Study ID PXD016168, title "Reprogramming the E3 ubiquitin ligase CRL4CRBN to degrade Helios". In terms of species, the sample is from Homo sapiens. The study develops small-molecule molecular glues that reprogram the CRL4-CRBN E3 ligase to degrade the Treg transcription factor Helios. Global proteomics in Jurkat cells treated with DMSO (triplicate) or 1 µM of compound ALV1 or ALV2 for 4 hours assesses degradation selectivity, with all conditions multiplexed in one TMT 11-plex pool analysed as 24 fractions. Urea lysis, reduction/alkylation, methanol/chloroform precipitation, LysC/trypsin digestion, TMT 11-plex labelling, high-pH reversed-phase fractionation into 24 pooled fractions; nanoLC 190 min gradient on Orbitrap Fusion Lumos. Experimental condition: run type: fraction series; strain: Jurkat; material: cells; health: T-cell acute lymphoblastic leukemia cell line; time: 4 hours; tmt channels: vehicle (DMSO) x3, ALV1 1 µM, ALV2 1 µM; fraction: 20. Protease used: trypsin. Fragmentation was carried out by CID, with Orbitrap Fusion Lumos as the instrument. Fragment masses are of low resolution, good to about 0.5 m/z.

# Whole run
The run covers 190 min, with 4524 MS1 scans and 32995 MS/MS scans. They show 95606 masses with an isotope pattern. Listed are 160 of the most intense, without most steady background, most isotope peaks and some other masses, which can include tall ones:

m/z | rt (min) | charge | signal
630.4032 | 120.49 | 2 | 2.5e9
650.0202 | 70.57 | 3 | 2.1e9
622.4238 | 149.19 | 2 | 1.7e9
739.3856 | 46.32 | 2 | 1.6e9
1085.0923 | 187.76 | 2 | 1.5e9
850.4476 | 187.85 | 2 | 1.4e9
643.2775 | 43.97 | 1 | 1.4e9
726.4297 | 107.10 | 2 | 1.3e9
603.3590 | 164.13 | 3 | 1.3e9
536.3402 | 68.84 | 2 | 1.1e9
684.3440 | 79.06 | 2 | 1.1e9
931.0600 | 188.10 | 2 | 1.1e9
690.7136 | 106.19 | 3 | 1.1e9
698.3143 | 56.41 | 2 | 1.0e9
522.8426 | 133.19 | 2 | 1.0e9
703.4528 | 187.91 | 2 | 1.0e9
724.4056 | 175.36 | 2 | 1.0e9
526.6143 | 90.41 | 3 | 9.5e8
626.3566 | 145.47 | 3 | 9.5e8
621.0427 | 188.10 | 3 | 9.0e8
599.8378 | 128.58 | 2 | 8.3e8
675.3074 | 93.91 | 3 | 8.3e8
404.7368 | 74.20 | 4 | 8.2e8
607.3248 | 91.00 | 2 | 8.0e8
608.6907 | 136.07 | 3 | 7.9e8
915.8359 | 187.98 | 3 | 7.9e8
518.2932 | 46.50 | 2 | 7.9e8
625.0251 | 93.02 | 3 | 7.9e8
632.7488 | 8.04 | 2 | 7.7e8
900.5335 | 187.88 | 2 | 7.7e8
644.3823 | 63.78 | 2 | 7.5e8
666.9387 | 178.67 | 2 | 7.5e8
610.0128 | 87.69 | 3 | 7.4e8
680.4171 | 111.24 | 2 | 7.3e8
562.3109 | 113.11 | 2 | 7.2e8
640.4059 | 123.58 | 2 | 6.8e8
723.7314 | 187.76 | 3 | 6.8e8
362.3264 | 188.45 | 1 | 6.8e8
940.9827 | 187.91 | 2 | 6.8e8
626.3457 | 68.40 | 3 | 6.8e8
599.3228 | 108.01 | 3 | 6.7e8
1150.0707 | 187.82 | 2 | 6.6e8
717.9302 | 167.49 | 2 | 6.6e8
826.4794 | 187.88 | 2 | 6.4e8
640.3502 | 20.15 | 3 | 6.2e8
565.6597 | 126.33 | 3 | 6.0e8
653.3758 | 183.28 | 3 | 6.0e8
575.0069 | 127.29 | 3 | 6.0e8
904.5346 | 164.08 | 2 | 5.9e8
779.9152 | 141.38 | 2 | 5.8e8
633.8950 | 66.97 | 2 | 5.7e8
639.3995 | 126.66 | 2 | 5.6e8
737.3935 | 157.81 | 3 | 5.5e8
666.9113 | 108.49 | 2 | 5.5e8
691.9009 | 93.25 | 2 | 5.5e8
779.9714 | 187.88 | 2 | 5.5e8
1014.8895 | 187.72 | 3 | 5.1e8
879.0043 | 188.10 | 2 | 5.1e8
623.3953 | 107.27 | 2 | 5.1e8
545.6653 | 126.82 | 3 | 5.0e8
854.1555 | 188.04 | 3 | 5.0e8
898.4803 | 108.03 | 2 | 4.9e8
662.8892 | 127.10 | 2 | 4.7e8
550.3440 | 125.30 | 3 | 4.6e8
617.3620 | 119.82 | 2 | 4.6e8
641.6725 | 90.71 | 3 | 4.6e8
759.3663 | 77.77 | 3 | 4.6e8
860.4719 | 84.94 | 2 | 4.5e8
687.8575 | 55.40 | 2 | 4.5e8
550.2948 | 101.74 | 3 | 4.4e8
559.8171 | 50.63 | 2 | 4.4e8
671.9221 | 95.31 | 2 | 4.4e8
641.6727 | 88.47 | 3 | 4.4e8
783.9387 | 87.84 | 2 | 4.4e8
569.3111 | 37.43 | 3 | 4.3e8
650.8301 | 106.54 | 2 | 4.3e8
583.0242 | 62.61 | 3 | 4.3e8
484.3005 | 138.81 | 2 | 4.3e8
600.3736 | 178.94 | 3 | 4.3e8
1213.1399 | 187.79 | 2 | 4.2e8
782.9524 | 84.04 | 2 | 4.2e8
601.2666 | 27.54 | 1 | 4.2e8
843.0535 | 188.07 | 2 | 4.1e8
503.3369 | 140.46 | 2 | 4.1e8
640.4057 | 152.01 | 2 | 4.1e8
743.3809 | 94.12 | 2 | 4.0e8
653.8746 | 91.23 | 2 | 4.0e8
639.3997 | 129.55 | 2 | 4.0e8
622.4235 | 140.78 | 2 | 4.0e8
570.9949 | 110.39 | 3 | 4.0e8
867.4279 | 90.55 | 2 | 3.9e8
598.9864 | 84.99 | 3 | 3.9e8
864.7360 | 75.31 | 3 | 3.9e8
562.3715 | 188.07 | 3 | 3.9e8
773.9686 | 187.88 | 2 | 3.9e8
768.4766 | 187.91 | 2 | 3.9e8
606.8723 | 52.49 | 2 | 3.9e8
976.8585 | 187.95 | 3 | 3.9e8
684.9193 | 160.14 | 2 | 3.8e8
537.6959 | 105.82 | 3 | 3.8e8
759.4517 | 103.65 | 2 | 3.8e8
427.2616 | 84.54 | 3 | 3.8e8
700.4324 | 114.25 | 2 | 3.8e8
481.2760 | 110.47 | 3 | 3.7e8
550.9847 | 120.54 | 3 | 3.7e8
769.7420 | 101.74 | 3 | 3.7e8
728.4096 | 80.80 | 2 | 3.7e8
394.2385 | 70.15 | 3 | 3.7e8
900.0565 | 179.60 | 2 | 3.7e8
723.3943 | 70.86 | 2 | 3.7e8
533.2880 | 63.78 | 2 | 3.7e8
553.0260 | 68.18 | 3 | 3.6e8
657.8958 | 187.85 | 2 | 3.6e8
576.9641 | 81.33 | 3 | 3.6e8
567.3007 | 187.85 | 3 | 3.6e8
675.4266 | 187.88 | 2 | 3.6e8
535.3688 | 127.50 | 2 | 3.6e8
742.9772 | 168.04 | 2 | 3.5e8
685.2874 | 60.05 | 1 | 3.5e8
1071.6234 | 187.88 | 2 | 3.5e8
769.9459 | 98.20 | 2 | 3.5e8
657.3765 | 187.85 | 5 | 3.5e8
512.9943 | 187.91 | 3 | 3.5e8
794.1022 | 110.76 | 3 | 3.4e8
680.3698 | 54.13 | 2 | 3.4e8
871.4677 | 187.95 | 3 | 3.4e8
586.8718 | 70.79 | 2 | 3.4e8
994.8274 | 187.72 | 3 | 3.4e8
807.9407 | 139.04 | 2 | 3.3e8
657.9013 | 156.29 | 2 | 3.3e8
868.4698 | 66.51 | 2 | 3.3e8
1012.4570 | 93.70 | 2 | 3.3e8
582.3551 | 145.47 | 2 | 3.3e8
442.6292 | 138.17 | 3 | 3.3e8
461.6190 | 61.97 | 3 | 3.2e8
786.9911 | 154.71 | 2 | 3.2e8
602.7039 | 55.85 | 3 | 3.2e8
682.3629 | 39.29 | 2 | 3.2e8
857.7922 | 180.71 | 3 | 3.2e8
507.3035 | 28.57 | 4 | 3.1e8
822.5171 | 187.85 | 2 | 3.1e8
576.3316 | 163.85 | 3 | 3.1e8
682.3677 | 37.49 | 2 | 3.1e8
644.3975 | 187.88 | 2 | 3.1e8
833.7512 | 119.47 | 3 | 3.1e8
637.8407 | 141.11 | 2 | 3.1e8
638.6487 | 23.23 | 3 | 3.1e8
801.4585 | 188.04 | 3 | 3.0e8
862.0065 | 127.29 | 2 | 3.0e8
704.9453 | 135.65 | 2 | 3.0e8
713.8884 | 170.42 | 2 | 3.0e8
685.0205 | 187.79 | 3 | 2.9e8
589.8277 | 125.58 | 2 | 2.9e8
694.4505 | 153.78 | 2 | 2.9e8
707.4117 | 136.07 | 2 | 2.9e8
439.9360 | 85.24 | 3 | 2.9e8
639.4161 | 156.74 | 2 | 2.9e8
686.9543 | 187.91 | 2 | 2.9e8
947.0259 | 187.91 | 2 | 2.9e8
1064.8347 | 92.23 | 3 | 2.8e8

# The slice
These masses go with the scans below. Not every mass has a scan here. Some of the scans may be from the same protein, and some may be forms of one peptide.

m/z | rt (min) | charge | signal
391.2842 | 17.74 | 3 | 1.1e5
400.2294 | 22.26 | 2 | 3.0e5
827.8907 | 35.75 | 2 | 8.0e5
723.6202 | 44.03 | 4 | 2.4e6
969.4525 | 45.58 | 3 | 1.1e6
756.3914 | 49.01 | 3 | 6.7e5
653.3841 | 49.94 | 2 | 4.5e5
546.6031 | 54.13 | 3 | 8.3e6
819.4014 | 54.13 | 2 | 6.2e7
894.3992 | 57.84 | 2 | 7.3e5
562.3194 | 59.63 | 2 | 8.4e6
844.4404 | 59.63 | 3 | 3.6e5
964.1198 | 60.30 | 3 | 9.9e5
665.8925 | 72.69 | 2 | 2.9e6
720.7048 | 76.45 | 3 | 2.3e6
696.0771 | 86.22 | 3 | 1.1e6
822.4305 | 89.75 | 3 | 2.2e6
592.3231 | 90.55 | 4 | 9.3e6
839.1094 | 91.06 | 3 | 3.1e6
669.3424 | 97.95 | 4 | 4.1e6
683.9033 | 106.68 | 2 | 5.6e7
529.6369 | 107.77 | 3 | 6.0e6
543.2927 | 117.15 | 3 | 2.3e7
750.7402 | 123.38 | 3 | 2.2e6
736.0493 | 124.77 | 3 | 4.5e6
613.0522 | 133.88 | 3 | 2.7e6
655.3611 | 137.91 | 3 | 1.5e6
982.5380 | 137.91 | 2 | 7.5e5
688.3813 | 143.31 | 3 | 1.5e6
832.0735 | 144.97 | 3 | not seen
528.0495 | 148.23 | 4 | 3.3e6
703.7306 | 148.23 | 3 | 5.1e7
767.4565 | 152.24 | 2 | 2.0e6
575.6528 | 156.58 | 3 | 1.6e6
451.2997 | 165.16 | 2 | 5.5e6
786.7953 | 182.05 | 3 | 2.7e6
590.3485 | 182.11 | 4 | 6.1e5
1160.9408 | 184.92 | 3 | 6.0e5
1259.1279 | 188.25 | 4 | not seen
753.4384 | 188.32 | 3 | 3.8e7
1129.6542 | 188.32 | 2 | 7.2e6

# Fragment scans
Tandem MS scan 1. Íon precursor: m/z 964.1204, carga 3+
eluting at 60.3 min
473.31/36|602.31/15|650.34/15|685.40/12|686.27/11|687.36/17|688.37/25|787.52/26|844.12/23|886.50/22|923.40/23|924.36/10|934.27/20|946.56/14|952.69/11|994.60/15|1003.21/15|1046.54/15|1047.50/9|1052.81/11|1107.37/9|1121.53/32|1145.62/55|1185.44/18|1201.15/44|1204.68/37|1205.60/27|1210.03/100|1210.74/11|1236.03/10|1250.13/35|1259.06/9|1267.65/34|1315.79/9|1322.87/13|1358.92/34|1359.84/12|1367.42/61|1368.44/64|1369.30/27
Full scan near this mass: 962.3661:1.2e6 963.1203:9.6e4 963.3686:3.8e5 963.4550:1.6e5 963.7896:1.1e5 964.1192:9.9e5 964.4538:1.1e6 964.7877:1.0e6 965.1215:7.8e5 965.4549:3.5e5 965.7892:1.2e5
Best match: [+229.1629]-QDEGQVC[+57.0215]PLC[+57.0215]NRPLAGSEQEMSR - 99%
Fragment matches:
* 1210.03 = y21(2+)
* 1204.68 = y11
* 473.31 = b2
* 1358.92 = b22(2+)
* 1205.60 = y11 13C
* 787.52 = b5
* 923.40 = y8
* 844.12 = b12(2+)
* 886.50 = b6
* 1185.44 = b19(2+)
* 602.31 = b3
* 650.34 = y5
* 1046.54 = b7
* 1003.21 = y17(2+)
* 994.60 = y9 or y17-NH3(2+)
* 1052.81 = y18(2+)
* 924.36 = y8 13C
* 1047.50 = b7 13C

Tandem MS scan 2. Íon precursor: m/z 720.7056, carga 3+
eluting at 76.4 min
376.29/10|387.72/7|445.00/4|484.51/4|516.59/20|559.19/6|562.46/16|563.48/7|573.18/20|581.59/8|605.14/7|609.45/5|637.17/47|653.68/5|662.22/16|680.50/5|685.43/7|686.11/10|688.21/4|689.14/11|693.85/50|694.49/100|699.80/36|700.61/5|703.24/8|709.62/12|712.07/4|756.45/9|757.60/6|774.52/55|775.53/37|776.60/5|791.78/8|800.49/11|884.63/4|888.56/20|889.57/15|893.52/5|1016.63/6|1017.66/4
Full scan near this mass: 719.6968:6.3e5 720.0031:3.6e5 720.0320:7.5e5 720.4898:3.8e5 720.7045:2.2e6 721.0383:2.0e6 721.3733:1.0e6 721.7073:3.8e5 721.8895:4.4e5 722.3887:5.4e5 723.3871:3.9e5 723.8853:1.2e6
Best match: [+229.1629]-EHIM[+15.9949]QM[+15.9949]LQNPDWK[+229.1629] - 99%
Fragment matches:
* 774.52 = y4
* 693.85 = b9(2+)
* 637.17 = b8(2+)
* 573.18 = b7(2+)
* 888.56 = y5
* 516.59 = b6(2+)
* 562.46 = y2
* 376.29 = y1
* 756.45 = b4
* 703.24 = y9(2+)
* 563.48 = y2 13C
* 1016.63 = y6
* 609.45 = b3
* 445.00 = y5(2+)
* 1017.66 = y6 13C

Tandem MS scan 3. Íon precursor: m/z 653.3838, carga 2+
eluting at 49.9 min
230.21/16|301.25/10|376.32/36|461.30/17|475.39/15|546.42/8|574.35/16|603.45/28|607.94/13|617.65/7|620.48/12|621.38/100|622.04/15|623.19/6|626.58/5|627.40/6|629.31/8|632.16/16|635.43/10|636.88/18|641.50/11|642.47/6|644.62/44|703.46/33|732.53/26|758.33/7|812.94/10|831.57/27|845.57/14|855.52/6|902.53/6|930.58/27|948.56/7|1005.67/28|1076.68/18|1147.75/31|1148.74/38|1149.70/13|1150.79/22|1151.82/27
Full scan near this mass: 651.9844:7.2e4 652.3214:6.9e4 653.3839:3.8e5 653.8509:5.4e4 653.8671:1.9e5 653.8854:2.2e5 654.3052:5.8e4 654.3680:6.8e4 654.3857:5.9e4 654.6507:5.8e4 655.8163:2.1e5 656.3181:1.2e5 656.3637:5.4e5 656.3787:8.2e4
Best match: [+229.1629]-AC[+57.0215]IEQVK[+229.1629] - 99%
Fragment matches:
* 644.62 = prec-H2O(2+)
* 376.32 = y1
* 703.46 = b4
* 603.45 = y3
* 1005.67 = y6
* 831.57 = b5
* 930.58 = b6
* 732.53 = y4
* 461.30 = b2
* 574.35 = b3
* 475.39 = y2
* 845.57 = y5
* 301.25 = b1
* 546.42 = a3
* 902.53 = a6

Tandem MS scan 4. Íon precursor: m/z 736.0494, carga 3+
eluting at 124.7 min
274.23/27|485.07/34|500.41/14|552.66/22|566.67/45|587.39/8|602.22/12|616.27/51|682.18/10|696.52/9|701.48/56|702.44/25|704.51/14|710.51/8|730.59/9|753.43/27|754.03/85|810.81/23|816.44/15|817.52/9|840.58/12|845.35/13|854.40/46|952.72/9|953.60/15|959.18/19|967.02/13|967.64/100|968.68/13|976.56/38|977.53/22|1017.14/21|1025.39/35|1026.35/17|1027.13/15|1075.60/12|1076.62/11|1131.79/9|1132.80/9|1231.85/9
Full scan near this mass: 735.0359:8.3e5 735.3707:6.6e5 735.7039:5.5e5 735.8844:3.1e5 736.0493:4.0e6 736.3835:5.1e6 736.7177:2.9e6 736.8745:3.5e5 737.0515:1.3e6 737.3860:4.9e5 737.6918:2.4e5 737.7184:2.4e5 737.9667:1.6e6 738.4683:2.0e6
Best match: [+229.1629]-LRPMLQYVC[+57.0215]DNSPEVR - 99%
Fragment matches:
* 701.48 = y6
* 616.27 = b8(2+)
* 854.40 = y14(2+) or b12(2+)
* 566.67 = b7(2+)
* 976.56 = y8
* 485.07 = b6(2+)
* 274.23 = y2
* 753.43 = b10(2+)
* 702.44 = y6 13C
* 810.81 = b11(2+)
* 977.53 = y8 13C
* 816.44 = y7
* 500.41 = y4
* 967.02 = b14(2+)
* 840.58 = b5
* 1075.60 = y9
* 817.52 = y7 13C
* 1131.79 = b7
* 710.51 = b4-NH3
* 587.39 = y5

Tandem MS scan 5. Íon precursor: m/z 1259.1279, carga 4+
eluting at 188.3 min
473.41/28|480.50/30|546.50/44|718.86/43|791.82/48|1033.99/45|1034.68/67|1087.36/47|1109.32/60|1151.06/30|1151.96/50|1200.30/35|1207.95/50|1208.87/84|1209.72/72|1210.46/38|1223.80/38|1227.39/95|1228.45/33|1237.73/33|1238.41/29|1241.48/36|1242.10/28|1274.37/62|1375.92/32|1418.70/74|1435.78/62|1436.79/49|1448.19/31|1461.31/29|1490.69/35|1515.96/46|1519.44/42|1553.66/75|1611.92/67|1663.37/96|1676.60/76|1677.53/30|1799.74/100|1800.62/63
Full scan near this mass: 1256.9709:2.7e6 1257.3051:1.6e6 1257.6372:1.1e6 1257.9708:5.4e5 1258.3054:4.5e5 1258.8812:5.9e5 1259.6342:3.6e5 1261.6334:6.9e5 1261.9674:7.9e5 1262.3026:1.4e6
Best match: [+229.1629]-TASIK[+229.1629]PEVALLDTQDMENMSDDDGWEFVNLGDQQSFGIK[+229.1629] via the M+2 peak - 65%; alternatively [+229.1629]-TASIK[+229.1629]PEVALLDTQDMEN[+0.9840]MSDDDGWEFVNLGDQQSFGIK[+229.1629] via the M+1 peak - 10%; alternatively [+229.1629]-TASIK[+229.1629]PEVALLDTQDMENMSDDDGWEFVN[+0.9840]LGDQQSFGIK[+229.1629] via the M+1 peak - 5%; alternatively something else - 20%
A deamidated peptide is hard to tell from a heavier isotope of the unmodified one.
Fragment matches under the best match:
* 1208.87 = y9
* 1553.66 = y25(2+)
* 1209.72 = y9 13C
* 1435.78 = y11
* 1151.96 = y8
* 1436.79 = y11 13C
* 791.82 = b11(2+)
* 546.50 = y3
* 1200.30 = y19(2+)
* 480.50 = b5(2+)
* 1151.06 = b17(2+)

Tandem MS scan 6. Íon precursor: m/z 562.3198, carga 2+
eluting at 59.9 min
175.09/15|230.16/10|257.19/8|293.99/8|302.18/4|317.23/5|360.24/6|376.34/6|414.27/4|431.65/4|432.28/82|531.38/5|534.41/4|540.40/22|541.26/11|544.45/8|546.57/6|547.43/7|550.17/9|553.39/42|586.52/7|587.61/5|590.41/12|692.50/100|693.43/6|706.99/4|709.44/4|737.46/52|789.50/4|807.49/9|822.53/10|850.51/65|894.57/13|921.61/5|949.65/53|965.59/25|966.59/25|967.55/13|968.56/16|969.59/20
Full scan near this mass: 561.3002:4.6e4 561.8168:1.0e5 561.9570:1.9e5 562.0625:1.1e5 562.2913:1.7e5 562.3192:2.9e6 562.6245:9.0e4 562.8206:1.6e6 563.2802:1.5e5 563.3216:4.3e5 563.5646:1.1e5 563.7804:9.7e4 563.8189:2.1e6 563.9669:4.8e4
Best match: [+229.1629]-SDGTFLVR - 99%
Fragment matches:
* 692.50 = y6
* 432.28 = b2
* 850.51 = b6
* 949.65 = b7
* 737.46 = b5
* 553.39 = prec-H2O(2+)
* 175.09 = y1
* 590.41 = b4
* 822.53 = a6
* 807.49 = y7
* 257.19 = y2-NH3
* 693.43 = y6 13C
* 921.61 = a7
* 317.23 = b1
* 534.41 = y4
* 414.27 = b2-H2O
* 709.44 = a5
* 789.50 = y7-H2O

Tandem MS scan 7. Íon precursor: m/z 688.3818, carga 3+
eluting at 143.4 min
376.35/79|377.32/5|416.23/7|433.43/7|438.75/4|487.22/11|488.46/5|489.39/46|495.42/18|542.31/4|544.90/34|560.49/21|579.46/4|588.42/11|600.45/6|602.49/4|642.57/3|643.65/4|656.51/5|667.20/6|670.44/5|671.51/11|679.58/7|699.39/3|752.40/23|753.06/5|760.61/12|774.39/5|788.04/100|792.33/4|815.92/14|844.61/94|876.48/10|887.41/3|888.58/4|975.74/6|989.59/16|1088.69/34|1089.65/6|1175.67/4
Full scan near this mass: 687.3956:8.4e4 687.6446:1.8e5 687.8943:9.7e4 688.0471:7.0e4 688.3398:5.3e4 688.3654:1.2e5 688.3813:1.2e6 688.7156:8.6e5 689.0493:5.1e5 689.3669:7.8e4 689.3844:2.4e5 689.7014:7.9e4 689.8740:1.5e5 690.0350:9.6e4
Best match: [+229.1629]-ETEESALVSQAEALK[+229.1629] - 99%
Fragment matches:
* 788.04 = b13(2+)
* 844.61 = b14(2+)
* 376.35 = y1
* 489.39 = y2
* 544.90 = b8(2+)
* 1088.69 = b8
* 752.40 = b12(2+)
* 560.49 = y3
* 495.42 = b7(2+)
* 989.59 = b7
* 760.61 = y5
* 588.42 = b9(2+)
* 671.51 = y4-H2O
* 876.48 = b6
* 1089.65 = b8 13C
* 975.74 = y7
* 377.32 = y1 13C
* 579.46 = b9-H2O(2+)
* 888.58 = y6
* 1175.67 = b9

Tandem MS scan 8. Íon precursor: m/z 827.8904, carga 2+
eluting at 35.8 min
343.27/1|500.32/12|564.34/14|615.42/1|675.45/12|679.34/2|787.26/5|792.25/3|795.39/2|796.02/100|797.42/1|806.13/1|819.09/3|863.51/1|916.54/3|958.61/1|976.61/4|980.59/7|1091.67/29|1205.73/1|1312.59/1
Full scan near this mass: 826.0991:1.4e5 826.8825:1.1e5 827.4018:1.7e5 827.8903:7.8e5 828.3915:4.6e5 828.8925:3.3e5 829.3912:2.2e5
Best match: [+229.1629]-LC[+57.0215]GDTSLN[+0.9840]NM[+15.9949]QR - 98%
Fragment matches:
* 1091.67 = b8
* 564.34 = y4
* 675.45 = b4
* 980.59 = y8
* 976.61 = b7
* 819.09 = prec-H2O(2+)
* 679.34 = y5
* 958.61 = b7-H2O
* 863.51 = b6
* 1205.73 = b9

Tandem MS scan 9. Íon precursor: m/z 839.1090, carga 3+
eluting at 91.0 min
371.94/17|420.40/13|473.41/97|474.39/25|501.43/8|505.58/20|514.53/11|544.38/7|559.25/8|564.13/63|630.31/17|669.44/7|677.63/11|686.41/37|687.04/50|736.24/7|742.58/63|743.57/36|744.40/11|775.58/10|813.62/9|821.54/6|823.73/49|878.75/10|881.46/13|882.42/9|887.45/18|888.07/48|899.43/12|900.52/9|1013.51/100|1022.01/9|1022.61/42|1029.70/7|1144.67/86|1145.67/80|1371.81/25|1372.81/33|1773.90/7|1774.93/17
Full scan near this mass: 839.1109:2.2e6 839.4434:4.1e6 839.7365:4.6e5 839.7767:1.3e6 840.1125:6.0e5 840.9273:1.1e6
Best match: [+229.1629]-SPSPASTSTVPNMTDAPTAPK[+229.1629] - 90%
Fragment matches:
* 473.41 = y2
* 1144.67 = b10
* 564.13 = b10-H2O(2+)
* 742.58 = y5
* 686.41 = y11(2+)
* 743.57 = y5 13C
* 1371.81 = y11
* 474.39 = y2 13C
* 887.45 = b16(2+)
* 371.94 = y5(2+)
* 677.63 = y11-H2O(2+)
* 878.75 = b16-H2O(2+)
* 1022.01 = b19(2+)
* 813.62 = y6
* 501.43 = b3
* 1773.90 = b16
* 544.38 = y3
* 736.24 = y12(2+)
* 1029.70 = y8
* 669.44 = b5

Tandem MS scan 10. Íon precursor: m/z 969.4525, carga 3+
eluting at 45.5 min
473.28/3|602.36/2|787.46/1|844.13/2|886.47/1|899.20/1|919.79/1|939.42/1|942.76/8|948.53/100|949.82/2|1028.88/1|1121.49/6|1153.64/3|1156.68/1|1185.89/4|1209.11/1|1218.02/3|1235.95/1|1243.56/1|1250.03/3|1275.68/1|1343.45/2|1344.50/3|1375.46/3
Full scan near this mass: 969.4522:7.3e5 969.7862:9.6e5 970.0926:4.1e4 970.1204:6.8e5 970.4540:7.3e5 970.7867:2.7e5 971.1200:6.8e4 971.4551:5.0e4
Relative to scan 1, the neutral mass is about 16.00 Da heavier. Recurring here: scan 1's b2, b3 and b6. Shifted by that mass, divided by the ion's charge: scan 1's y8 to 939.42, y21(2+) to 1218.02.
Best match: [+229.1629]-QDEGQVC[+57.0215]PLC[+57.0215]NRPLAGSEQEM[+15.9949]SR - 90%
Fragment matches:
* 948.53 = b14(2+)
* 1121.49 = b18(2+)
* 473.28 = b2
* 1250.03 = b20(2+)
* 1218.02 = y21(2+)
* 602.36 = b3
* 886.47 = b6
* 939.42 = y8

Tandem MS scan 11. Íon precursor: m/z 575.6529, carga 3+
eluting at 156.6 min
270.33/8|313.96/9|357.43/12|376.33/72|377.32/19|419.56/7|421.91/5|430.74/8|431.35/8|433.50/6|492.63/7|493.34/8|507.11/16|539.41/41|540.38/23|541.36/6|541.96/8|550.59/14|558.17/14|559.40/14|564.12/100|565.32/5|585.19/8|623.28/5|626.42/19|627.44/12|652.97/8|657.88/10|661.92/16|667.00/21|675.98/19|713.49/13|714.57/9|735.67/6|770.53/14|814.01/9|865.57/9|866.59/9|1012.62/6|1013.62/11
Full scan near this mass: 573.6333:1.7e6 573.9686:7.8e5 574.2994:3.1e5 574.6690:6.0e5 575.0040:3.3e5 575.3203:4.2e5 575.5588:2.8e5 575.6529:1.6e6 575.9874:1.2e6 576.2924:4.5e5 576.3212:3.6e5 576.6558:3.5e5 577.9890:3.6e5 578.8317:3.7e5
Best match: VSDILHSIFSSYK[+229.1629] - 70%; alternatively something else - 30%
Fragment matches:
* 376.33 = y1
* 539.41 = y2
* 626.42 = y3
* 377.32 = y1 13C
* 507.11 = b9(2+)
* 550.59 = b10(2+)
* 713.49 = y4
* 357.43 = y4(2+)
* 865.57 = b8
* 313.96 = y3(2+)
* 270.33 = y2(2+)
* 430.74 = y5(2+)
* 1012.62 = b9
* 433.50 = b8(2+)

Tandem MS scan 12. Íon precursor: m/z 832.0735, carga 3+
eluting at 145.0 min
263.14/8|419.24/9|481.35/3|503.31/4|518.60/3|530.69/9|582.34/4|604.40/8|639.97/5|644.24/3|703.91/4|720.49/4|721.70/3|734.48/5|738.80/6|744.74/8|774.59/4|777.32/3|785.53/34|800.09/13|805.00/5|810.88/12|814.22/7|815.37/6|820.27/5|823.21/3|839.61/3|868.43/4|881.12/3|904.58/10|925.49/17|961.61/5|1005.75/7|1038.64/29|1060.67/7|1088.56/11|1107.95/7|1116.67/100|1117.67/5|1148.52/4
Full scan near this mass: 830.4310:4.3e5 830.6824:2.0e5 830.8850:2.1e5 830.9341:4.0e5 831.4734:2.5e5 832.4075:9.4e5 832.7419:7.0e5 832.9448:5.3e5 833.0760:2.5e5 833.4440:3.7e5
Best match: [+229.1629]-QAAAYGLGVM[+15.9949]AQYGGDNYRPF - 99%
Fragment matches:
* 1116.67 = b19(2+)
* 785.53 = b13(2+)
* 1038.64 = b18(2+)
* 925.49 = y8
* 1088.56 = y9
* 904.58 = b7
* 419.24 = y3
* 604.40 = b10(2+)
* 263.14 = y2
* 814.22 = b14(2+)
* 1060.67 = b9
* 805.00 = b14-H2O(2+)
* 639.97 = b11(2+)
* 961.61 = b8
* 734.48 = b5
* 703.91 = b12(2+)
* 582.34 = y4
* 868.43 = y7
* 881.12 = y16(2+)

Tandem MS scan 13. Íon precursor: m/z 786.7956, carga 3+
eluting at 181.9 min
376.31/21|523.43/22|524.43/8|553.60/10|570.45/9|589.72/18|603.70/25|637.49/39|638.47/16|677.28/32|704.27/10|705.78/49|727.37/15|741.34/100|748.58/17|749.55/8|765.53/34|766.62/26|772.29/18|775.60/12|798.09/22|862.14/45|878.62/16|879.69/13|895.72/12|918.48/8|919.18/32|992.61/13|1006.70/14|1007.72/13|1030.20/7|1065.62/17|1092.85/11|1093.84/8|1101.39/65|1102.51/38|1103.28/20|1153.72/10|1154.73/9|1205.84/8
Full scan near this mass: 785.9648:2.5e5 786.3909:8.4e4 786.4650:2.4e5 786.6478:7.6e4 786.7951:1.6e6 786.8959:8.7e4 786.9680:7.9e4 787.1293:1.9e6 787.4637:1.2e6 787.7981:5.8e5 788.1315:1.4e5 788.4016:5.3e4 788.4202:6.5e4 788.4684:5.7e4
Best match: [+229.1629]-ALRPPTSPGVFGALQNFK[+229.1629] - 99%
Fragment matches:
* 741.34 = b13(2+)
* 705.78 = b12(2+)
* 637.49 = y3
* 765.53 = y4
* 677.28 = b11(2+)
* 603.70 = b10(2+)
* 523.43 = y2
* 376.31 = y1
* 748.58 = y4-NH3
* 638.47 = y3 13C
* 878.62 = y5
* 1006.70 = y7
* 1153.72 = y8
* 704.27 = y11(2+)
* 1154.73 = y8 13C
* 570.45 = b3
* 918.48 = b16(2+)
* 749.55 = y4-NH3 13C
* 1205.84 = b10
* 524.43 = y2 13C

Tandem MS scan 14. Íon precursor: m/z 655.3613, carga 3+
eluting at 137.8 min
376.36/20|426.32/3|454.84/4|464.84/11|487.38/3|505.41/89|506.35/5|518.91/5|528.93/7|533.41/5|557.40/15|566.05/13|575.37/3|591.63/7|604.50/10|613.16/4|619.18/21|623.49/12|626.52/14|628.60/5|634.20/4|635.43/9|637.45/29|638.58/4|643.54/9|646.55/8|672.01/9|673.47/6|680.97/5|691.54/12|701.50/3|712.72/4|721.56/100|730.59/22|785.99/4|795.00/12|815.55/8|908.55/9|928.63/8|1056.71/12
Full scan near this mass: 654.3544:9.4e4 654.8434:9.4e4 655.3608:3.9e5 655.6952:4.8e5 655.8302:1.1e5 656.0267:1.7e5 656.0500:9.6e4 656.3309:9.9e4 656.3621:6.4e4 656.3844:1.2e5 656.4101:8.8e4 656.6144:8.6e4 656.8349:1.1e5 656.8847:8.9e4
Best match: [+229.1629]-LATWNLQGC[+57.0215]SVEK[+229.1629] - 99%
Fragment matches:
* 721.56 = b11-H2O(2+)
* 505.41 = y2
* 637.45 = b9(2+)
* 730.59 = b11(2+)
* 376.36 = y1
* 557.40 = b8(2+)
* 691.54 = y4
* 623.49 = y9-H2O(2+)
* 795.00 = b12(2+)
* 1056.71 = b7
* 464.84 = b6(2+)
* 604.50 = y3
* 908.55 = y6
* 672.01 = b10-H2O(2+)
* 928.63 = b6
* 815.55 = b5
* 528.93 = b7(2+)
* 506.35 = y2 13C
* 518.91 = y7(2+)
* 628.60 = b9-H2O(2+)
* 680.97 = b10(2+)
* 454.84 = y6(2+)
* 785.99 = b12-H2O(2+)
* 575.37 = y8(2+)
* 701.50 = b4
* 426.32 = y5(2+)

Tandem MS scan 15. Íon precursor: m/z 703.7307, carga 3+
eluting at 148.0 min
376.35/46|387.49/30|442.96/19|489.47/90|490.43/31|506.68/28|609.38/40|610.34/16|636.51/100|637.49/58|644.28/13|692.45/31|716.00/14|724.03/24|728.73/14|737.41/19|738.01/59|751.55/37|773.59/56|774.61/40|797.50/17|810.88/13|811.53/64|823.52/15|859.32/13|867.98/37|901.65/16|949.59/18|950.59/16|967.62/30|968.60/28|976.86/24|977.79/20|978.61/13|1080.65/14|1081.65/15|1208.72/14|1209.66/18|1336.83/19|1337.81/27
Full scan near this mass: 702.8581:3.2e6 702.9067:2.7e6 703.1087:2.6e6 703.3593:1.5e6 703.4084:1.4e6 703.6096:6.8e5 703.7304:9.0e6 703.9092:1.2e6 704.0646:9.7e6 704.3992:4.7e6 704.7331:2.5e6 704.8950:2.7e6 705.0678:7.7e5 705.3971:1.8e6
Best match: [+229.1629]-YTDTLGSIQQHFLK[+229.1629] - 99%
Fragment matches:
* 636.51 = y3
* 489.47 = y2
* 773.59 = y4
* 376.35 = y1
* 609.38 = b3
* 692.45 = b4-H2O
* 490.43 = y2 13C
* 387.49 = y4(2+)
* 967.62 = b7
* 737.41 = b11(2+)
* 1336.83 = b10
* 949.59 = b7-H2O
* 610.34 = b3 13C
* 901.65 = y5
* 823.52 = b5
* 1080.65 = b8
* 1208.72 = b9
* 859.32 = y13(2+)
* 644.28 = y9(2+)
* 810.88 = b12(2+)

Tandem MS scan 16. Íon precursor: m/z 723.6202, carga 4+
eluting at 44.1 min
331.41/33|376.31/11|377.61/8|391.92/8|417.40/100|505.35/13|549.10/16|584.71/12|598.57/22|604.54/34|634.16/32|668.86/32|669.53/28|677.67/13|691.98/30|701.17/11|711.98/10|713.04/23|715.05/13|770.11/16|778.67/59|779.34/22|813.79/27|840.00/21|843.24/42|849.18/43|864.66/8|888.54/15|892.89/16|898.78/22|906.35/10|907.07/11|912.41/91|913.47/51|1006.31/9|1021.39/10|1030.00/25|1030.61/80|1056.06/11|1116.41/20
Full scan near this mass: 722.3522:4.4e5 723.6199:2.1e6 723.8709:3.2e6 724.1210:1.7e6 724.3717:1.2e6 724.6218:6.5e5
Best match: [+229.1629]-AVRPEVNTVASSDEVC[+57.0215]DGDREK[+229.1629] - 99%
Fragment matches:
* 417.40 = y5(2+)
* 778.67 = b13(2+)
* 849.18 = y13(2+)
* 843.24 = b14(2+)
* 604.54 = y8(2+)
* 331.41 = y3(2+)
* 634.16 = b10(2+)
* 813.79 = y12(2+)
* 1030.00 = b17(2+)
* 898.78 = y14(2+)
* 598.57 = b9(2+)
* 1116.41 = b19(2+)
* 770.11 = y11(2+) or b13-NH3(2+)
* 892.89 = b15(2+)
* 549.10 = b8(2+)
* 677.67 = b11(2+)
* 505.35 = y2
* 376.31 = y1
* 711.98 = b12-H2O(2+)
* 1006.31 = y16(2+)
* 391.92 = b5(2+)

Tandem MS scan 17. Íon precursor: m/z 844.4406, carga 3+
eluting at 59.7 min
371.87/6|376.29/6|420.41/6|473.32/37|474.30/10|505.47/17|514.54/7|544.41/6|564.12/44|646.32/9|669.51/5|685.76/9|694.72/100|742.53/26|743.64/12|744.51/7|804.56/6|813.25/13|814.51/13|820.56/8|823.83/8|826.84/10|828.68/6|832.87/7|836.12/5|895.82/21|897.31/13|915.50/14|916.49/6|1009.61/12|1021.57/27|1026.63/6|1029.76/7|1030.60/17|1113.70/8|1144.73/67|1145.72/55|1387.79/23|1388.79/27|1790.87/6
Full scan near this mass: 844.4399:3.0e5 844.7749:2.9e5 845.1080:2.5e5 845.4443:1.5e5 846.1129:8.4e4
Against scan 9, the neutral mass is about 15.99 Da heavier. Recurring here: that scan's b5, b10, y3, y5, y5(2+) and y8. Moved by the same mass, divided by the ion's charge: that scan's b16(2+) to 895.82, y11 to 1387.79, y11(2+) to 694.72.
Best match: [+229.1629]-SPSPASTSTVPNM[+15.9949]TDAPTAPK[+229.1629] - 99%
Fragment matches:
* 694.72 = y11(2+)
* 1144.73 = b10
* 1145.72 = b10 13C
* 564.12 = b10-H2O(2+)
* 473.32 = y2 or a3
* 742.53 = y5
* 1387.79 = y11
* 895.82 = b16(2+)
* 743.64 = y5 13C
* 685.76 = y11-H2O(2+) or y11-NH3(2+)
* 646.32 = y10(2+)
* 1029.76 = y8
* 371.87 = y5(2+)
* 544.41 = y3
* 376.29 = y1
* 669.51 = b5

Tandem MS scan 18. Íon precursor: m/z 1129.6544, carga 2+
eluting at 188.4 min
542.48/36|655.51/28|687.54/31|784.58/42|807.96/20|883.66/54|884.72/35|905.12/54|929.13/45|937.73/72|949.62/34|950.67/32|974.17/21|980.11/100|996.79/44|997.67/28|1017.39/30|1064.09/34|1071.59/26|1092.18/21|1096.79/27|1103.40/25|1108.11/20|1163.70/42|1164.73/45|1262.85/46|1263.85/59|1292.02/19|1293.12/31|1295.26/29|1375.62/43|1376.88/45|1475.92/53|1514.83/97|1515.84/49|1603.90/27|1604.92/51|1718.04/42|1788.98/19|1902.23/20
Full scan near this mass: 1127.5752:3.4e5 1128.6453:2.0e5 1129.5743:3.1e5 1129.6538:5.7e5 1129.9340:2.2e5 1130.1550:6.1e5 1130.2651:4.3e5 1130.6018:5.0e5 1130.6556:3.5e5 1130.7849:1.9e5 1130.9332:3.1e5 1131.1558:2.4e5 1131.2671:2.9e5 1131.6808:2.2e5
Best match: [+229.1629]-QLALEVIVTLSETAAAMLR - 90%
Fragment matches:
* 883.66 = b6
* 1262.85 = y12
* 996.79 = b7
* 784.58 = b5
* 1163.70 = y11
* 542.48 = b3
* 884.72 = b6 13C
* 949.62 = y9
* 997.67 = b7 13C
* 655.51 = b4
* 1603.90 = y15
* 1292.02 = b10-H2O

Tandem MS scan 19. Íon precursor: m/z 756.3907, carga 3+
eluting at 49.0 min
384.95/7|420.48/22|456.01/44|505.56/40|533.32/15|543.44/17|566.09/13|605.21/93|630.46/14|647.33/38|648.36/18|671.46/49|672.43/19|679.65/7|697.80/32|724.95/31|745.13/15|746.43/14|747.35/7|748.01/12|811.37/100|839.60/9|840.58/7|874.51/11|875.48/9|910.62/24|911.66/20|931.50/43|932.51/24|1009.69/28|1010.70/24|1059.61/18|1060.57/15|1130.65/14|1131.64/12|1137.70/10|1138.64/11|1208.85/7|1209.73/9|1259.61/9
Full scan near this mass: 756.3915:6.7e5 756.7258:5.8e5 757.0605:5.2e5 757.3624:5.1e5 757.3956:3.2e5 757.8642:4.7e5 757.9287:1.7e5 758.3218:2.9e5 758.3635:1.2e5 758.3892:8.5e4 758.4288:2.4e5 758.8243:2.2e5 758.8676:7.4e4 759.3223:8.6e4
Best match: [+229.1629]-DVVQPAAVQAQGQVNDENR - 99%
Fragment matches:
* 811.37 = b14(2+)
* 605.21 = b10(2+)
* 671.46 = b4
* 456.01 = b7(2+)
* 931.50 = y8
* 505.56 = b8(2+)
* 647.33 = y5
* 697.80 = b12(2+)
* 1009.69 = b8
* 932.51 = y8 13C
* 910.62 = b7
* 420.48 = b6(2+)
* 672.43 = b4 13C
* 648.36 = y5 13C
* 1059.61 = y9
* 543.44 = b3
* 533.32 = y4
* 1060.57 = y9 13C
* 746.43 = y6
* 1130.65 = y10
* 566.09 = y10(2+)
* 1131.64 = y10 13C
* 874.51 = y7
* 1137.70 = b9
* 839.60 = b6
* 384.95 = b5(2+)
* 747.35 = y6 13C
* 1208.85 = b10
* 679.65 = y12(2+)

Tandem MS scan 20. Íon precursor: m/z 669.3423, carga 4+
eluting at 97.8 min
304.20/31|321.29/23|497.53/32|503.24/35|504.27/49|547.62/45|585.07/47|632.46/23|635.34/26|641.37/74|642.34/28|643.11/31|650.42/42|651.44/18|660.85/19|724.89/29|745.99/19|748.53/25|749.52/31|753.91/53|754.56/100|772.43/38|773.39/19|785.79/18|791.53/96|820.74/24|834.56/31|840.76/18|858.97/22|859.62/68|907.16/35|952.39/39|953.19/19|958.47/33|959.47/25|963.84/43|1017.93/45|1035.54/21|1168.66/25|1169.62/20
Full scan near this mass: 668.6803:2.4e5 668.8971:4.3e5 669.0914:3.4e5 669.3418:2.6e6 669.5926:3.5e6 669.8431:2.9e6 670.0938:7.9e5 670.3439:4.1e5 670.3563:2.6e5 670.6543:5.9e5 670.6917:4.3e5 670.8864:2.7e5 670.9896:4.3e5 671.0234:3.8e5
Best match: [+229.1629]-EFGSVNGDNK[+229.1629]PIWMHAEER - 99%
Fragment matches:
* 641.37 = y5
* 753.91 = b10(2+)
* 504.27 = y4
* 585.07 = y9(2+)
* 1017.93 = b14(2+)
* 547.62 = y11(3+)
* 963.84 = y14(2+)
* 650.42 = b4
* 952.39 = b13(2+)
* 772.43 = y6
* 958.47 = y7
* 749.52 = b5
* 304.20 = y2
* 643.11 = y14(3+)
* 642.34 = y5 13C
* 1168.66 = y9
* 959.47 = y7 13C
* 820.74 = y11(2+)
* 632.46 = b4-H2O
* 321.29 = y5(2+)
* 858.97 = b12(2+)
* 1035.54 = b8
* 1169.62 = y9 13C
* 773.39 = y6 13C
* 651.44 = b4 13C

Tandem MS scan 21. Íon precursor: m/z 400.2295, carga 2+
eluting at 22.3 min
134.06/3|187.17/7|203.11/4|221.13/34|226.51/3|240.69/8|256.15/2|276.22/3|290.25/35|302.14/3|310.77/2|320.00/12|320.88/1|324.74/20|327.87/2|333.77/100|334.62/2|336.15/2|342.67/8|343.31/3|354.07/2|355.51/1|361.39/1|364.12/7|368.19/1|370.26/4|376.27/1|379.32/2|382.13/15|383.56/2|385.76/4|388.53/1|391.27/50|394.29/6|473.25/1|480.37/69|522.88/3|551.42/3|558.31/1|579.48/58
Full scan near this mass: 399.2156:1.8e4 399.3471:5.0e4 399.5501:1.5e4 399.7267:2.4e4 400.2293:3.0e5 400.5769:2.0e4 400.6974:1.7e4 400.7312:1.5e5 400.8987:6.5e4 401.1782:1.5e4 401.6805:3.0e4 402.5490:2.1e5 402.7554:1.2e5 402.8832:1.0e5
Best match: unknown

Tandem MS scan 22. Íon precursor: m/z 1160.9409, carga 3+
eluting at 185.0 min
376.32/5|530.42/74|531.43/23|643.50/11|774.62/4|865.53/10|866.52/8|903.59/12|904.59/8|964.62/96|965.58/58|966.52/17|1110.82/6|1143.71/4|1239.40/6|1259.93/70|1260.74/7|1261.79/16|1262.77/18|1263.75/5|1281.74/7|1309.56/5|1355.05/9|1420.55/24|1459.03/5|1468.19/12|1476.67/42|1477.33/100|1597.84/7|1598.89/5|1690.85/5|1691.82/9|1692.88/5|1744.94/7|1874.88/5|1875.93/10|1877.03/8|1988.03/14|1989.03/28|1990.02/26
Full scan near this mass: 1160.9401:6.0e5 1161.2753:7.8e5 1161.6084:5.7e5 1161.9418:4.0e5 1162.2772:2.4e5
Best match: not identified

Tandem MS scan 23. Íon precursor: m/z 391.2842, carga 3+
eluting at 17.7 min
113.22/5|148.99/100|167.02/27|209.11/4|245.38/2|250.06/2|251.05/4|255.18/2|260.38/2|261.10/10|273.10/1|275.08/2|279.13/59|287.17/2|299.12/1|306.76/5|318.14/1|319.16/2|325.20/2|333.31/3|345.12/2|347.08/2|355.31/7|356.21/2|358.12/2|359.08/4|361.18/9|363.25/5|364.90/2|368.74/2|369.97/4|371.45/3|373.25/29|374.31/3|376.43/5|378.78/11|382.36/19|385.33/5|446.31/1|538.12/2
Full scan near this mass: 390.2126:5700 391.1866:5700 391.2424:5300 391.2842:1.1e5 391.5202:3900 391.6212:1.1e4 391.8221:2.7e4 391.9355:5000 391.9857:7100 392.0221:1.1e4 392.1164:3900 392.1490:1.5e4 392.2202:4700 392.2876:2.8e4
Best match: none found

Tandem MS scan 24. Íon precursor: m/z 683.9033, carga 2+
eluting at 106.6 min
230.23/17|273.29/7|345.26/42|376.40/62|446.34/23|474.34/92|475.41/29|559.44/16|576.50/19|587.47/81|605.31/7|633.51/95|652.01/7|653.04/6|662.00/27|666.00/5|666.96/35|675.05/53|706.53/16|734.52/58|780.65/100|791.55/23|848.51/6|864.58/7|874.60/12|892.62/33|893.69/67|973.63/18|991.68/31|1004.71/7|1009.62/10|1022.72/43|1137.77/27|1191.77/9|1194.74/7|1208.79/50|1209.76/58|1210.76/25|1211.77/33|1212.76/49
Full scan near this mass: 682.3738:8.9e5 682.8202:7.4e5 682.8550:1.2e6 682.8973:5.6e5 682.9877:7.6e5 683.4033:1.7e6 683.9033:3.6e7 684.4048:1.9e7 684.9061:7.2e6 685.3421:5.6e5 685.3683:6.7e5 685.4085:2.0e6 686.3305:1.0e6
Best match: [+229.1629]-DELFGTVK[+229.1629] - 99%
Fragment matches:
* 780.65 = y5
* 633.51 = y4
* 474.34 = b2
* 587.47 = b3
* 893.69 = y6
* 376.40 = y1
* 734.52 = b4
* 675.05 = prec-H2O(2+)
* 1022.72 = y7
* 345.26 = b1
* 892.62 = b6
* 991.68 = b7
* 475.41 = y2
* 791.55 = b5
* 446.34 = a2
* 576.50 = y3
* 973.63 = b7-H2O
* 559.44 = a3
* 706.53 = a4
* 874.60 = b6-H2O
* 864.58 = a6
* 1004.71 = y7-H2O

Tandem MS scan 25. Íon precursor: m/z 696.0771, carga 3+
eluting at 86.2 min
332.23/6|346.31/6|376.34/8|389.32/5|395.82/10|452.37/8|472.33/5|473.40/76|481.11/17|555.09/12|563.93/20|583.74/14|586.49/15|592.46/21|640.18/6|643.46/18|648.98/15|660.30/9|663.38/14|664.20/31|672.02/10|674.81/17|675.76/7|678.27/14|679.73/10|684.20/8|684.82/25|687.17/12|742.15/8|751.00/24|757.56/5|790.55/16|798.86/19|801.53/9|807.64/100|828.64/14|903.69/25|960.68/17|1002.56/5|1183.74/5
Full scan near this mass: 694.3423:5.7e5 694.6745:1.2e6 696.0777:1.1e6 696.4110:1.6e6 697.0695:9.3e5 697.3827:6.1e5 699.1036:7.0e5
Best match: [+229.1629]-NHPIVLGPNNTNLPK[+229.1629] - 99%
Fragment matches:
* 807.64 = b13(2+)
* 473.40 = y2
* 903.69 = b6
* 751.00 = b12(2+)
* 592.46 = y9(2+)
* 563.93 = y8(2+)
* 643.46 = b10(2+)
* 481.11 = b7(2+)
* 960.68 = b7
* 790.55 = b5
* 586.49 = y3
* 648.98 = y10(2+)
* 555.09 = y8-H2O(2+)
* 395.82 = b5(2+)
* 801.53 = y5
* 376.34 = y1
* 452.37 = b6(2+)
* 742.15 = b12-H2O(2+)
* 640.18 = y10-H2O(2+)
* 346.31 = b4(2+)
* 1183.74 = y9

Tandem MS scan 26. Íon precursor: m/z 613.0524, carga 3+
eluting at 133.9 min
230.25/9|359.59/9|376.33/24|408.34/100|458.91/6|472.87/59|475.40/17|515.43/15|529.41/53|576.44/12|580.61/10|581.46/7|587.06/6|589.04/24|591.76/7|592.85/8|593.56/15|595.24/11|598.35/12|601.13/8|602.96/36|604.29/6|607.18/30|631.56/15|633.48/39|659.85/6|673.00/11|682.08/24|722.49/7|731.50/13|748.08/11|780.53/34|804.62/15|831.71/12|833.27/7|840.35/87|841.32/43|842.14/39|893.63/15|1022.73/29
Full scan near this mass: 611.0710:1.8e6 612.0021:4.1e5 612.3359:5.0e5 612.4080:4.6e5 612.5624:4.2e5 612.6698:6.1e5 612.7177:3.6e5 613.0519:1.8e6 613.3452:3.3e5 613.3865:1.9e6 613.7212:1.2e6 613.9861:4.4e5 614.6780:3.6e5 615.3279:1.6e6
Compared with scan 24, the neutral mass is about 470.34 Da heavier. Shared peaks include that scan's y1, y2, y3, y4, y5, y6 and y7.
Best match: [+229.1629]-IK[+229.1629]DELFGTVK[+229.1629] - 99%
Fragment matches:
* 408.34 = b3(2+)
* 472.87 = b4(2+)
* 529.41 = b5(2+)
* 633.48 = y4
* 602.96 = b6(2+)
* 780.53 = y5
* 607.18 = prec-H2O(3+)
* 1022.73 = y7
* 376.33 = y1
* 682.08 = b8(2+)
* 475.40 = y2
* 893.63 = y6
* 631.56 = b7(2+)
* 731.50 = b9(2+)
* 576.44 = y3
* 673.00 = b8-H2O(2+)
* 748.08 = y9(2+)
* 722.49 = b9-H2O(2+)

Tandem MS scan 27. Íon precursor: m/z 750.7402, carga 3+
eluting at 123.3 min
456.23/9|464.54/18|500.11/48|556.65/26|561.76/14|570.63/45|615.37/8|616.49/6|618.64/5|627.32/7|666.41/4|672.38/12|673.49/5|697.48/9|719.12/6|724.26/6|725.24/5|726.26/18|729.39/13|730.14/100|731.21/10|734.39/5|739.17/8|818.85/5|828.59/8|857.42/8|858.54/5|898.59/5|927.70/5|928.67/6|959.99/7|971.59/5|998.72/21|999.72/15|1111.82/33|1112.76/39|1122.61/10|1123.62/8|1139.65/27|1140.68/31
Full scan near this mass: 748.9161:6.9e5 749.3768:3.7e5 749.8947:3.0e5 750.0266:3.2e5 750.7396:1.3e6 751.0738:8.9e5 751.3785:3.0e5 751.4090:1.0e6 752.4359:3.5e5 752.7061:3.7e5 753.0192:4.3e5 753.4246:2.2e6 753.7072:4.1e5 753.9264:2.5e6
Best match: [+229.1629]-LLGEEGVALPANGAGGPGGASAR - 90%
Fragment matches:
* 570.63 = y14(2+)
* 1111.82 = b9
* 1139.65 = y14
* 556.65 = b9(2+)
* 998.72 = b8
* 726.26 = b13(2+)
* 464.54 = b7(2+)
* 999.72 = b8 13C
* 561.76 = y14-NH3(2+) or y14-H2O(2+)
* 729.39 = y9
* 672.38 = y8
* 1122.61 = y14-NH3
* 456.23 = b2
* 697.48 = b12(2+)
* 857.42 = y11
* 615.37 = y7
* 1123.62 = y14-NH3 13C
* 828.59 = b6
* 673.49 = y8 13C
* 927.70 = b7
* 858.54 = y11 13C
* 971.59 = y12

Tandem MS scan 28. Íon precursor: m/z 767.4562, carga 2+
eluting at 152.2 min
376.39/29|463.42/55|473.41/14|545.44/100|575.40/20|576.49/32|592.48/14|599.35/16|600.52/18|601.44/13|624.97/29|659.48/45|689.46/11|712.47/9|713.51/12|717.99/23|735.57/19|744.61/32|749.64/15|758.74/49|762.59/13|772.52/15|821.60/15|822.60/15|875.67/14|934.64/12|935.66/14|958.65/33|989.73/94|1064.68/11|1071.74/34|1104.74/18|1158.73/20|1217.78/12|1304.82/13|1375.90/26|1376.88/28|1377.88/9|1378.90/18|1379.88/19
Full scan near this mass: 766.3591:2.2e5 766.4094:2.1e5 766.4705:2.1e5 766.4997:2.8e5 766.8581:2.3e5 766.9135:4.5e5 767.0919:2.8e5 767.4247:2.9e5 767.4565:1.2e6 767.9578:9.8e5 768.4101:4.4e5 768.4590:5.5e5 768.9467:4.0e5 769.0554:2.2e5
Best match: [+229.1629]-SLDNIWISK[+229.1629] - 99%
Fragment matches:
* 545.44 = b3
* 989.73 = y6
* 463.42 = y2
* 758.74 = prec-H2O(2+)
* 659.48 = b4
* 1071.74 = b7
* 958.65 = b6
* 576.49 = y3
* 376.39 = y1
* 1158.73 = b8
* 1104.74 = y7
* 600.52 = y8-H2O(2+)
* 772.52 = b5
* 875.67 = y5
* 762.59 = y4
* 1217.78 = y8

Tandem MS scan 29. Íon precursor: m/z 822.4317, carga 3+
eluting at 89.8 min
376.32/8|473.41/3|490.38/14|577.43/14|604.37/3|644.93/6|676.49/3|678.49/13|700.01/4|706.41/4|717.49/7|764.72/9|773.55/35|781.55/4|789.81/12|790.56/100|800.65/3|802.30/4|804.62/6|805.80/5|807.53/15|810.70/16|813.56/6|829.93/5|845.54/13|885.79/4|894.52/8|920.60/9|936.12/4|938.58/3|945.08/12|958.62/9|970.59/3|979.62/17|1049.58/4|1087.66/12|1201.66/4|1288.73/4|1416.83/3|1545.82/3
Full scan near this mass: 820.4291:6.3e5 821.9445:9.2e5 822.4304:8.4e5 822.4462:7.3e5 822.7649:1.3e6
Best match: [+229.1629]-TSDALQLENSQEIETSNK[+229.1629] - 99%
Fragment matches:
* 790.56 = y5-NH3
* 773.55 = b12(2+)
* 979.62 = b16-H2O(2+)
* 810.70 = y12(2+)
* 807.53 = y5
* 577.43 = y3
* 490.38 = y2
* 678.49 = y4
* 845.54 = b6
* 945.08 = b15(2+)
* 1087.66 = b8
* 920.60 = y6
* 958.62 = b7
* 764.72 = b12-H2O(2+)
* 894.52 = b14(2+)
* 376.32 = y1
* 717.49 = b5
* 644.93 = b10(2+)
* 829.93 = b13(2+)
* 936.12 = b15-H2O(2+)
* 1049.58 = y7
* 1201.66 = b9
* 1288.73 = b10
* 700.01 = b11-H2O(2+)
* 473.41 = y2-NH3
* 1545.82 = b12
* 1416.83 = b11
* 604.37 = b4

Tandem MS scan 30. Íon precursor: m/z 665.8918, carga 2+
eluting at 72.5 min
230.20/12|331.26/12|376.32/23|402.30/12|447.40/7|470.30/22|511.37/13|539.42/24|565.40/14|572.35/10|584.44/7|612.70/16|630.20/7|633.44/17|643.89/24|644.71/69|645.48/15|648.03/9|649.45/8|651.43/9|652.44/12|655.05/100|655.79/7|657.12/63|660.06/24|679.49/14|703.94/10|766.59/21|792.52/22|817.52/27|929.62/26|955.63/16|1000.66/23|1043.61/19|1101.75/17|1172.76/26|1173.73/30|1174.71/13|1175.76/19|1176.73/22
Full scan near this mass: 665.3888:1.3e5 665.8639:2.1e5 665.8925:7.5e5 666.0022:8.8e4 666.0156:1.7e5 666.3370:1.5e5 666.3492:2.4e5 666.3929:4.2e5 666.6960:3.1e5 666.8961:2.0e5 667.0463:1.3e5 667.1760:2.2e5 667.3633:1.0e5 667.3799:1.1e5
Best match: [+229.1629]-TAYNLYK[+229.1629] - 99%
Fragment matches:
* 657.12 = prec-H2O(2+)
* 929.62 = y5
* 539.42 = y2
* 376.32 = y1
* 1000.66 = y6
* 792.52 = b5
* 766.59 = y4
* 955.63 = b6
* 565.40 = b3
* 679.49 = b4
* 402.30 = b2
* 652.44 = y3
* 331.26 = b1
* 651.43 = a4

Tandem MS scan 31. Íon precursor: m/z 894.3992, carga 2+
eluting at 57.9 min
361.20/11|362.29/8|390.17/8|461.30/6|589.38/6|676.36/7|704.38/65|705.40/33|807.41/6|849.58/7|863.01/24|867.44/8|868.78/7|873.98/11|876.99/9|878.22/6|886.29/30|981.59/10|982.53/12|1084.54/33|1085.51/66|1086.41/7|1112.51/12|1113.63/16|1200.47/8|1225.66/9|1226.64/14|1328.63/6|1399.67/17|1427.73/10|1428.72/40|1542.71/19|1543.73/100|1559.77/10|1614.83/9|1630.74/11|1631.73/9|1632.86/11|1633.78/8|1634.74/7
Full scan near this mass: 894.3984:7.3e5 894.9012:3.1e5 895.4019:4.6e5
Best match: [+229.1629]-C[+57.0215]AQDYNMLSDDAR - 99%
Fragment matches:
* 704.38 = b4
* 1084.54 = y9
* 705.40 = b4 13C
* 886.29 = prec-NH3(2+)
* 1542.71 = b11
* 1399.67 = a10
* 1112.51 = b7
* 361.20 = y3
* 1427.73 = b10
* 981.59 = b6
* 1225.66 = b8
* 390.17 = b1
* 867.44 = b5
* 849.58 = b5-H2O
* 589.38 = b3
* 807.41 = y7
* 461.30 = b2

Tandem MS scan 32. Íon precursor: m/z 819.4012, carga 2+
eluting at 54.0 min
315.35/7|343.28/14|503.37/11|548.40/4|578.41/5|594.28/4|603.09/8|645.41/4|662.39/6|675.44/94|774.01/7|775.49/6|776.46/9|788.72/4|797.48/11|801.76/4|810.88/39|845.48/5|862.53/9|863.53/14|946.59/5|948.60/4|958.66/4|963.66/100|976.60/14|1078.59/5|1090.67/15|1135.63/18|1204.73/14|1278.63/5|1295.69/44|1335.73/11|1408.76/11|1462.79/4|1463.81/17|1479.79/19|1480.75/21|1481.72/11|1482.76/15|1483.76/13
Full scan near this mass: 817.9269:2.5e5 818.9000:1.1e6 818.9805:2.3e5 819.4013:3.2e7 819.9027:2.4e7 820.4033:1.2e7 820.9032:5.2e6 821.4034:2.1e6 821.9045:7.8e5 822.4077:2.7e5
Against scan 8, this peptide measures about 16.98 Da lighter. Recurring here: that scan's b4, b6 and b7. Shifted by that mass: that scan's y5 to 662.39, y8 to 963.66.
Best match: [+229.1629]-LC[+57.0215]GDTSLNNMQR - 99%
Fragment matches:
* 963.66 = y8
* 675.44 = b4
* 1295.69 = y11
* 810.88 = prec-H2O(2+)
* 1135.63 = y10
* 1463.81 = b11
* 1090.67 = b8
* 976.60 = b7
* 1204.73 = b9
* 863.53 = b6
* 343.28 = b1
* 1335.73 = b10
* 503.37 = b2
* 776.46 = b5
* 862.53 = y7
* 315.35 = a1
* 662.39 = y5
* 775.49 = y6
* 1278.63 = y11-NH3
* 1078.59 = y9
* 946.59 = y8-NH3
* 548.40 = y4
* 958.66 = b7-H2O
* 645.41 = y5-NH3
* 948.60 = a7

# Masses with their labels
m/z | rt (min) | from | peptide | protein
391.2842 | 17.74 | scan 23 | unknown | -
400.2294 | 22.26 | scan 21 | unknown | -
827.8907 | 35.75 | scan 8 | [+229.1629]-LC[+57.0215]GDTSLN[+0.9840]NM[+15.9949]QR | IPO5
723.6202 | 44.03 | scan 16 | [+229.1629]-AVRPEVNTVASSDEVC[+57.0215]DGDREK[+229.1629] | PHF2
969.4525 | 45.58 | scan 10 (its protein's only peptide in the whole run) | [+229.1629]-QDEGQVC[+57.0215]PLC[+57.0215]NRPLAGSEQEM[+15.9949]SR | RNF220 (rests on one peptide)
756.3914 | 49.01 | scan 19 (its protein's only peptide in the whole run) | [+229.1629]-DVVQPAAVQAQGQVNDENR | LSM14B (rests on one peptide)
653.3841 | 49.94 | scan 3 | [+229.1629]-AC[+57.0215]IEQVK[+229.1629] | ICE2
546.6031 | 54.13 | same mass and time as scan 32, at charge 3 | [+229.1629]-LC[+57.0215]GDTSLNNMQR | IPO5
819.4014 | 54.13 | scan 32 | [+229.1629]-LC[+57.0215]GDTSLNNMQR | IPO5
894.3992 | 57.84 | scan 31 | [+229.1629]-C[+57.0215]AQDYNMLSDDAR | ICE2
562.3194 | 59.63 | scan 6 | [+229.1629]-SDGTFLVR | VAV1
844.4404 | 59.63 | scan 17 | [+229.1629]-SPSPASTSTVPNM[+15.9949]TDAPTAPK[+229.1629] | ICE2
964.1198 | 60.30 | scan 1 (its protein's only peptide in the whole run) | [+229.1629]-QDEGQVC[+57.0215]PLC[+57.0215]NRPLAGSEQEMSR | RNF220 (rests on one peptide)
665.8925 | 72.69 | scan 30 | [+229.1629]-TAYNLYK[+229.1629] | ICE2
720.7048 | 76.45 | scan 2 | [+229.1629]-EHIM[+15.9949]QM[+15.9949]LQNPDWK[+229.1629] | IPO5
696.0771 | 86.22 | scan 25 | [+229.1629]-NHPIVLGPNNTNLPK[+229.1629] | IPO5
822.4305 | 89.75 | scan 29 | [+229.1629]-TSDALQLENSQEIETSNK[+229.1629] | ICE2
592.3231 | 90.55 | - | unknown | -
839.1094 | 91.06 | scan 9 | [+229.1629]-SPSPASTSTVPNMTDAPTAPK[+229.1629] | ICE2
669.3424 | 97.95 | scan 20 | [+229.1629]-EFGSVNGDNK[+229.1629]PIWMHAEER | KLC2
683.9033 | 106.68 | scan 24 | [+229.1629]-DELFGTVK[+229.1629] | TWF2
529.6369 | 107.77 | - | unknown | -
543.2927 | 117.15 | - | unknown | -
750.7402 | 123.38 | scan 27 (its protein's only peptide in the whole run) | [+229.1629]-LLGEEGVALPANGAGGPGGASAR | SLC12A9 (rests on one peptide)
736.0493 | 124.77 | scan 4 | [+229.1629]-LRPMLQYVC[+57.0215]DNSPEVR | IPO5
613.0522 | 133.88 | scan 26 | [+229.1629]-IK[+229.1629]DELFGTVK[+229.1629] | TWF2
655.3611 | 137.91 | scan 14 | [+229.1629]-LATWNLQGC[+57.0215]SVEK[+229.1629] | EEPD1
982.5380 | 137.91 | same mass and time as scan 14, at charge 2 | [+229.1629]-LATWNLQGC[+57.0215]SVEK[+229.1629] | EEPD1
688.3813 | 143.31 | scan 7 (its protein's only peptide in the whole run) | [+229.1629]-ETEESALVSQAEALK[+229.1629] | ENOX2 (rests on one peptide)
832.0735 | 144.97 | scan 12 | [+229.1629]-QAAAYGLGVM[+15.9949]AQYGGDNYRPF | IPO5
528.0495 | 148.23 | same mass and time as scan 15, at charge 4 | [+229.1629]-YTDTLGSIQQHFLK[+229.1629] | VAV1
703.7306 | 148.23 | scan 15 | [+229.1629]-YTDTLGSIQQHFLK[+229.1629] | VAV1
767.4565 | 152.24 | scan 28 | [+229.1629]-SLDNIWISK[+229.1629] | EEPD1
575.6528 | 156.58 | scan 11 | VSDILHSIFSSYK[+229.1629] (uncertain) | IPO5, if the peptide is right
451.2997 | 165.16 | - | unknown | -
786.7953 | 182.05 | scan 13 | [+229.1629]-ALRPPTSPGVFGALQNFK[+229.1629] | PHF2
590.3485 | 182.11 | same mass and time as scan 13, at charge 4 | [+229.1629]-ALRPPTSPGVFGALQNFK[+229.1629] | PHF2
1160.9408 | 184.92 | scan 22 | unknown | -
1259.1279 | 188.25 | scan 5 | [+229.1629]-TASIK[+229.1629]PEVALLDTQDMENMSDDDGWEFVNLGDQQSFGIK[+229.1629] via the M+2 peak (uncertain) | IPO5, if the peptide is right
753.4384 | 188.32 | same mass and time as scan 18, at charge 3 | [+229.1629]-QLALEVIVTLSETAAAMLR | IPO5
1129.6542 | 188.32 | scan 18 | [+229.1629]-QLALEVIVTLSETAAAMLR | IPO5

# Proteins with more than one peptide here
- Scans 2, 4, 8, 12, 18, 25 and 32: 6 peptides of Importin-5 (IPO5, O00410). These scans cover residues 265-295, 361-373, 907-943 and 1023-1037 of its 1097 residues. Scans 5 and 11 may belong here too.
- Scans 3, 9, 17, 29, 30 and 31: 5 peptides of Little elongation complex subunit 2 (ICE2, Q659A1). These scans cover residues 160-172, 181-187, 416-436, 510-527 and 884-890 of its 982 residues.
- Scans 6 and 15: 2 peptides of Proto-oncogene vav (VAV1, P15498). These scans cover residues 209-222 and 689-696 of its 845 residues.
- Scans 13 and 16: 2 peptides of Lysine-specific demethylase PHF2 (PHF2, O75151). These scans cover residues 448-469 and 649-666 of its 1096 residues.
- Scans 14 and 28: 2 peptides of Endonuclease/exonuclease/phosphatase family domain-containing protein 1 (EEPD1, Q7L9B9). These scans cover residues 263-275 and 488-496 of its 569 residues.
- Scans 24 and 26: 2 peptides of Twinfilin-2 (TWF2, Q6IBS0). These scans cover residues 117-126 of its 349 residues.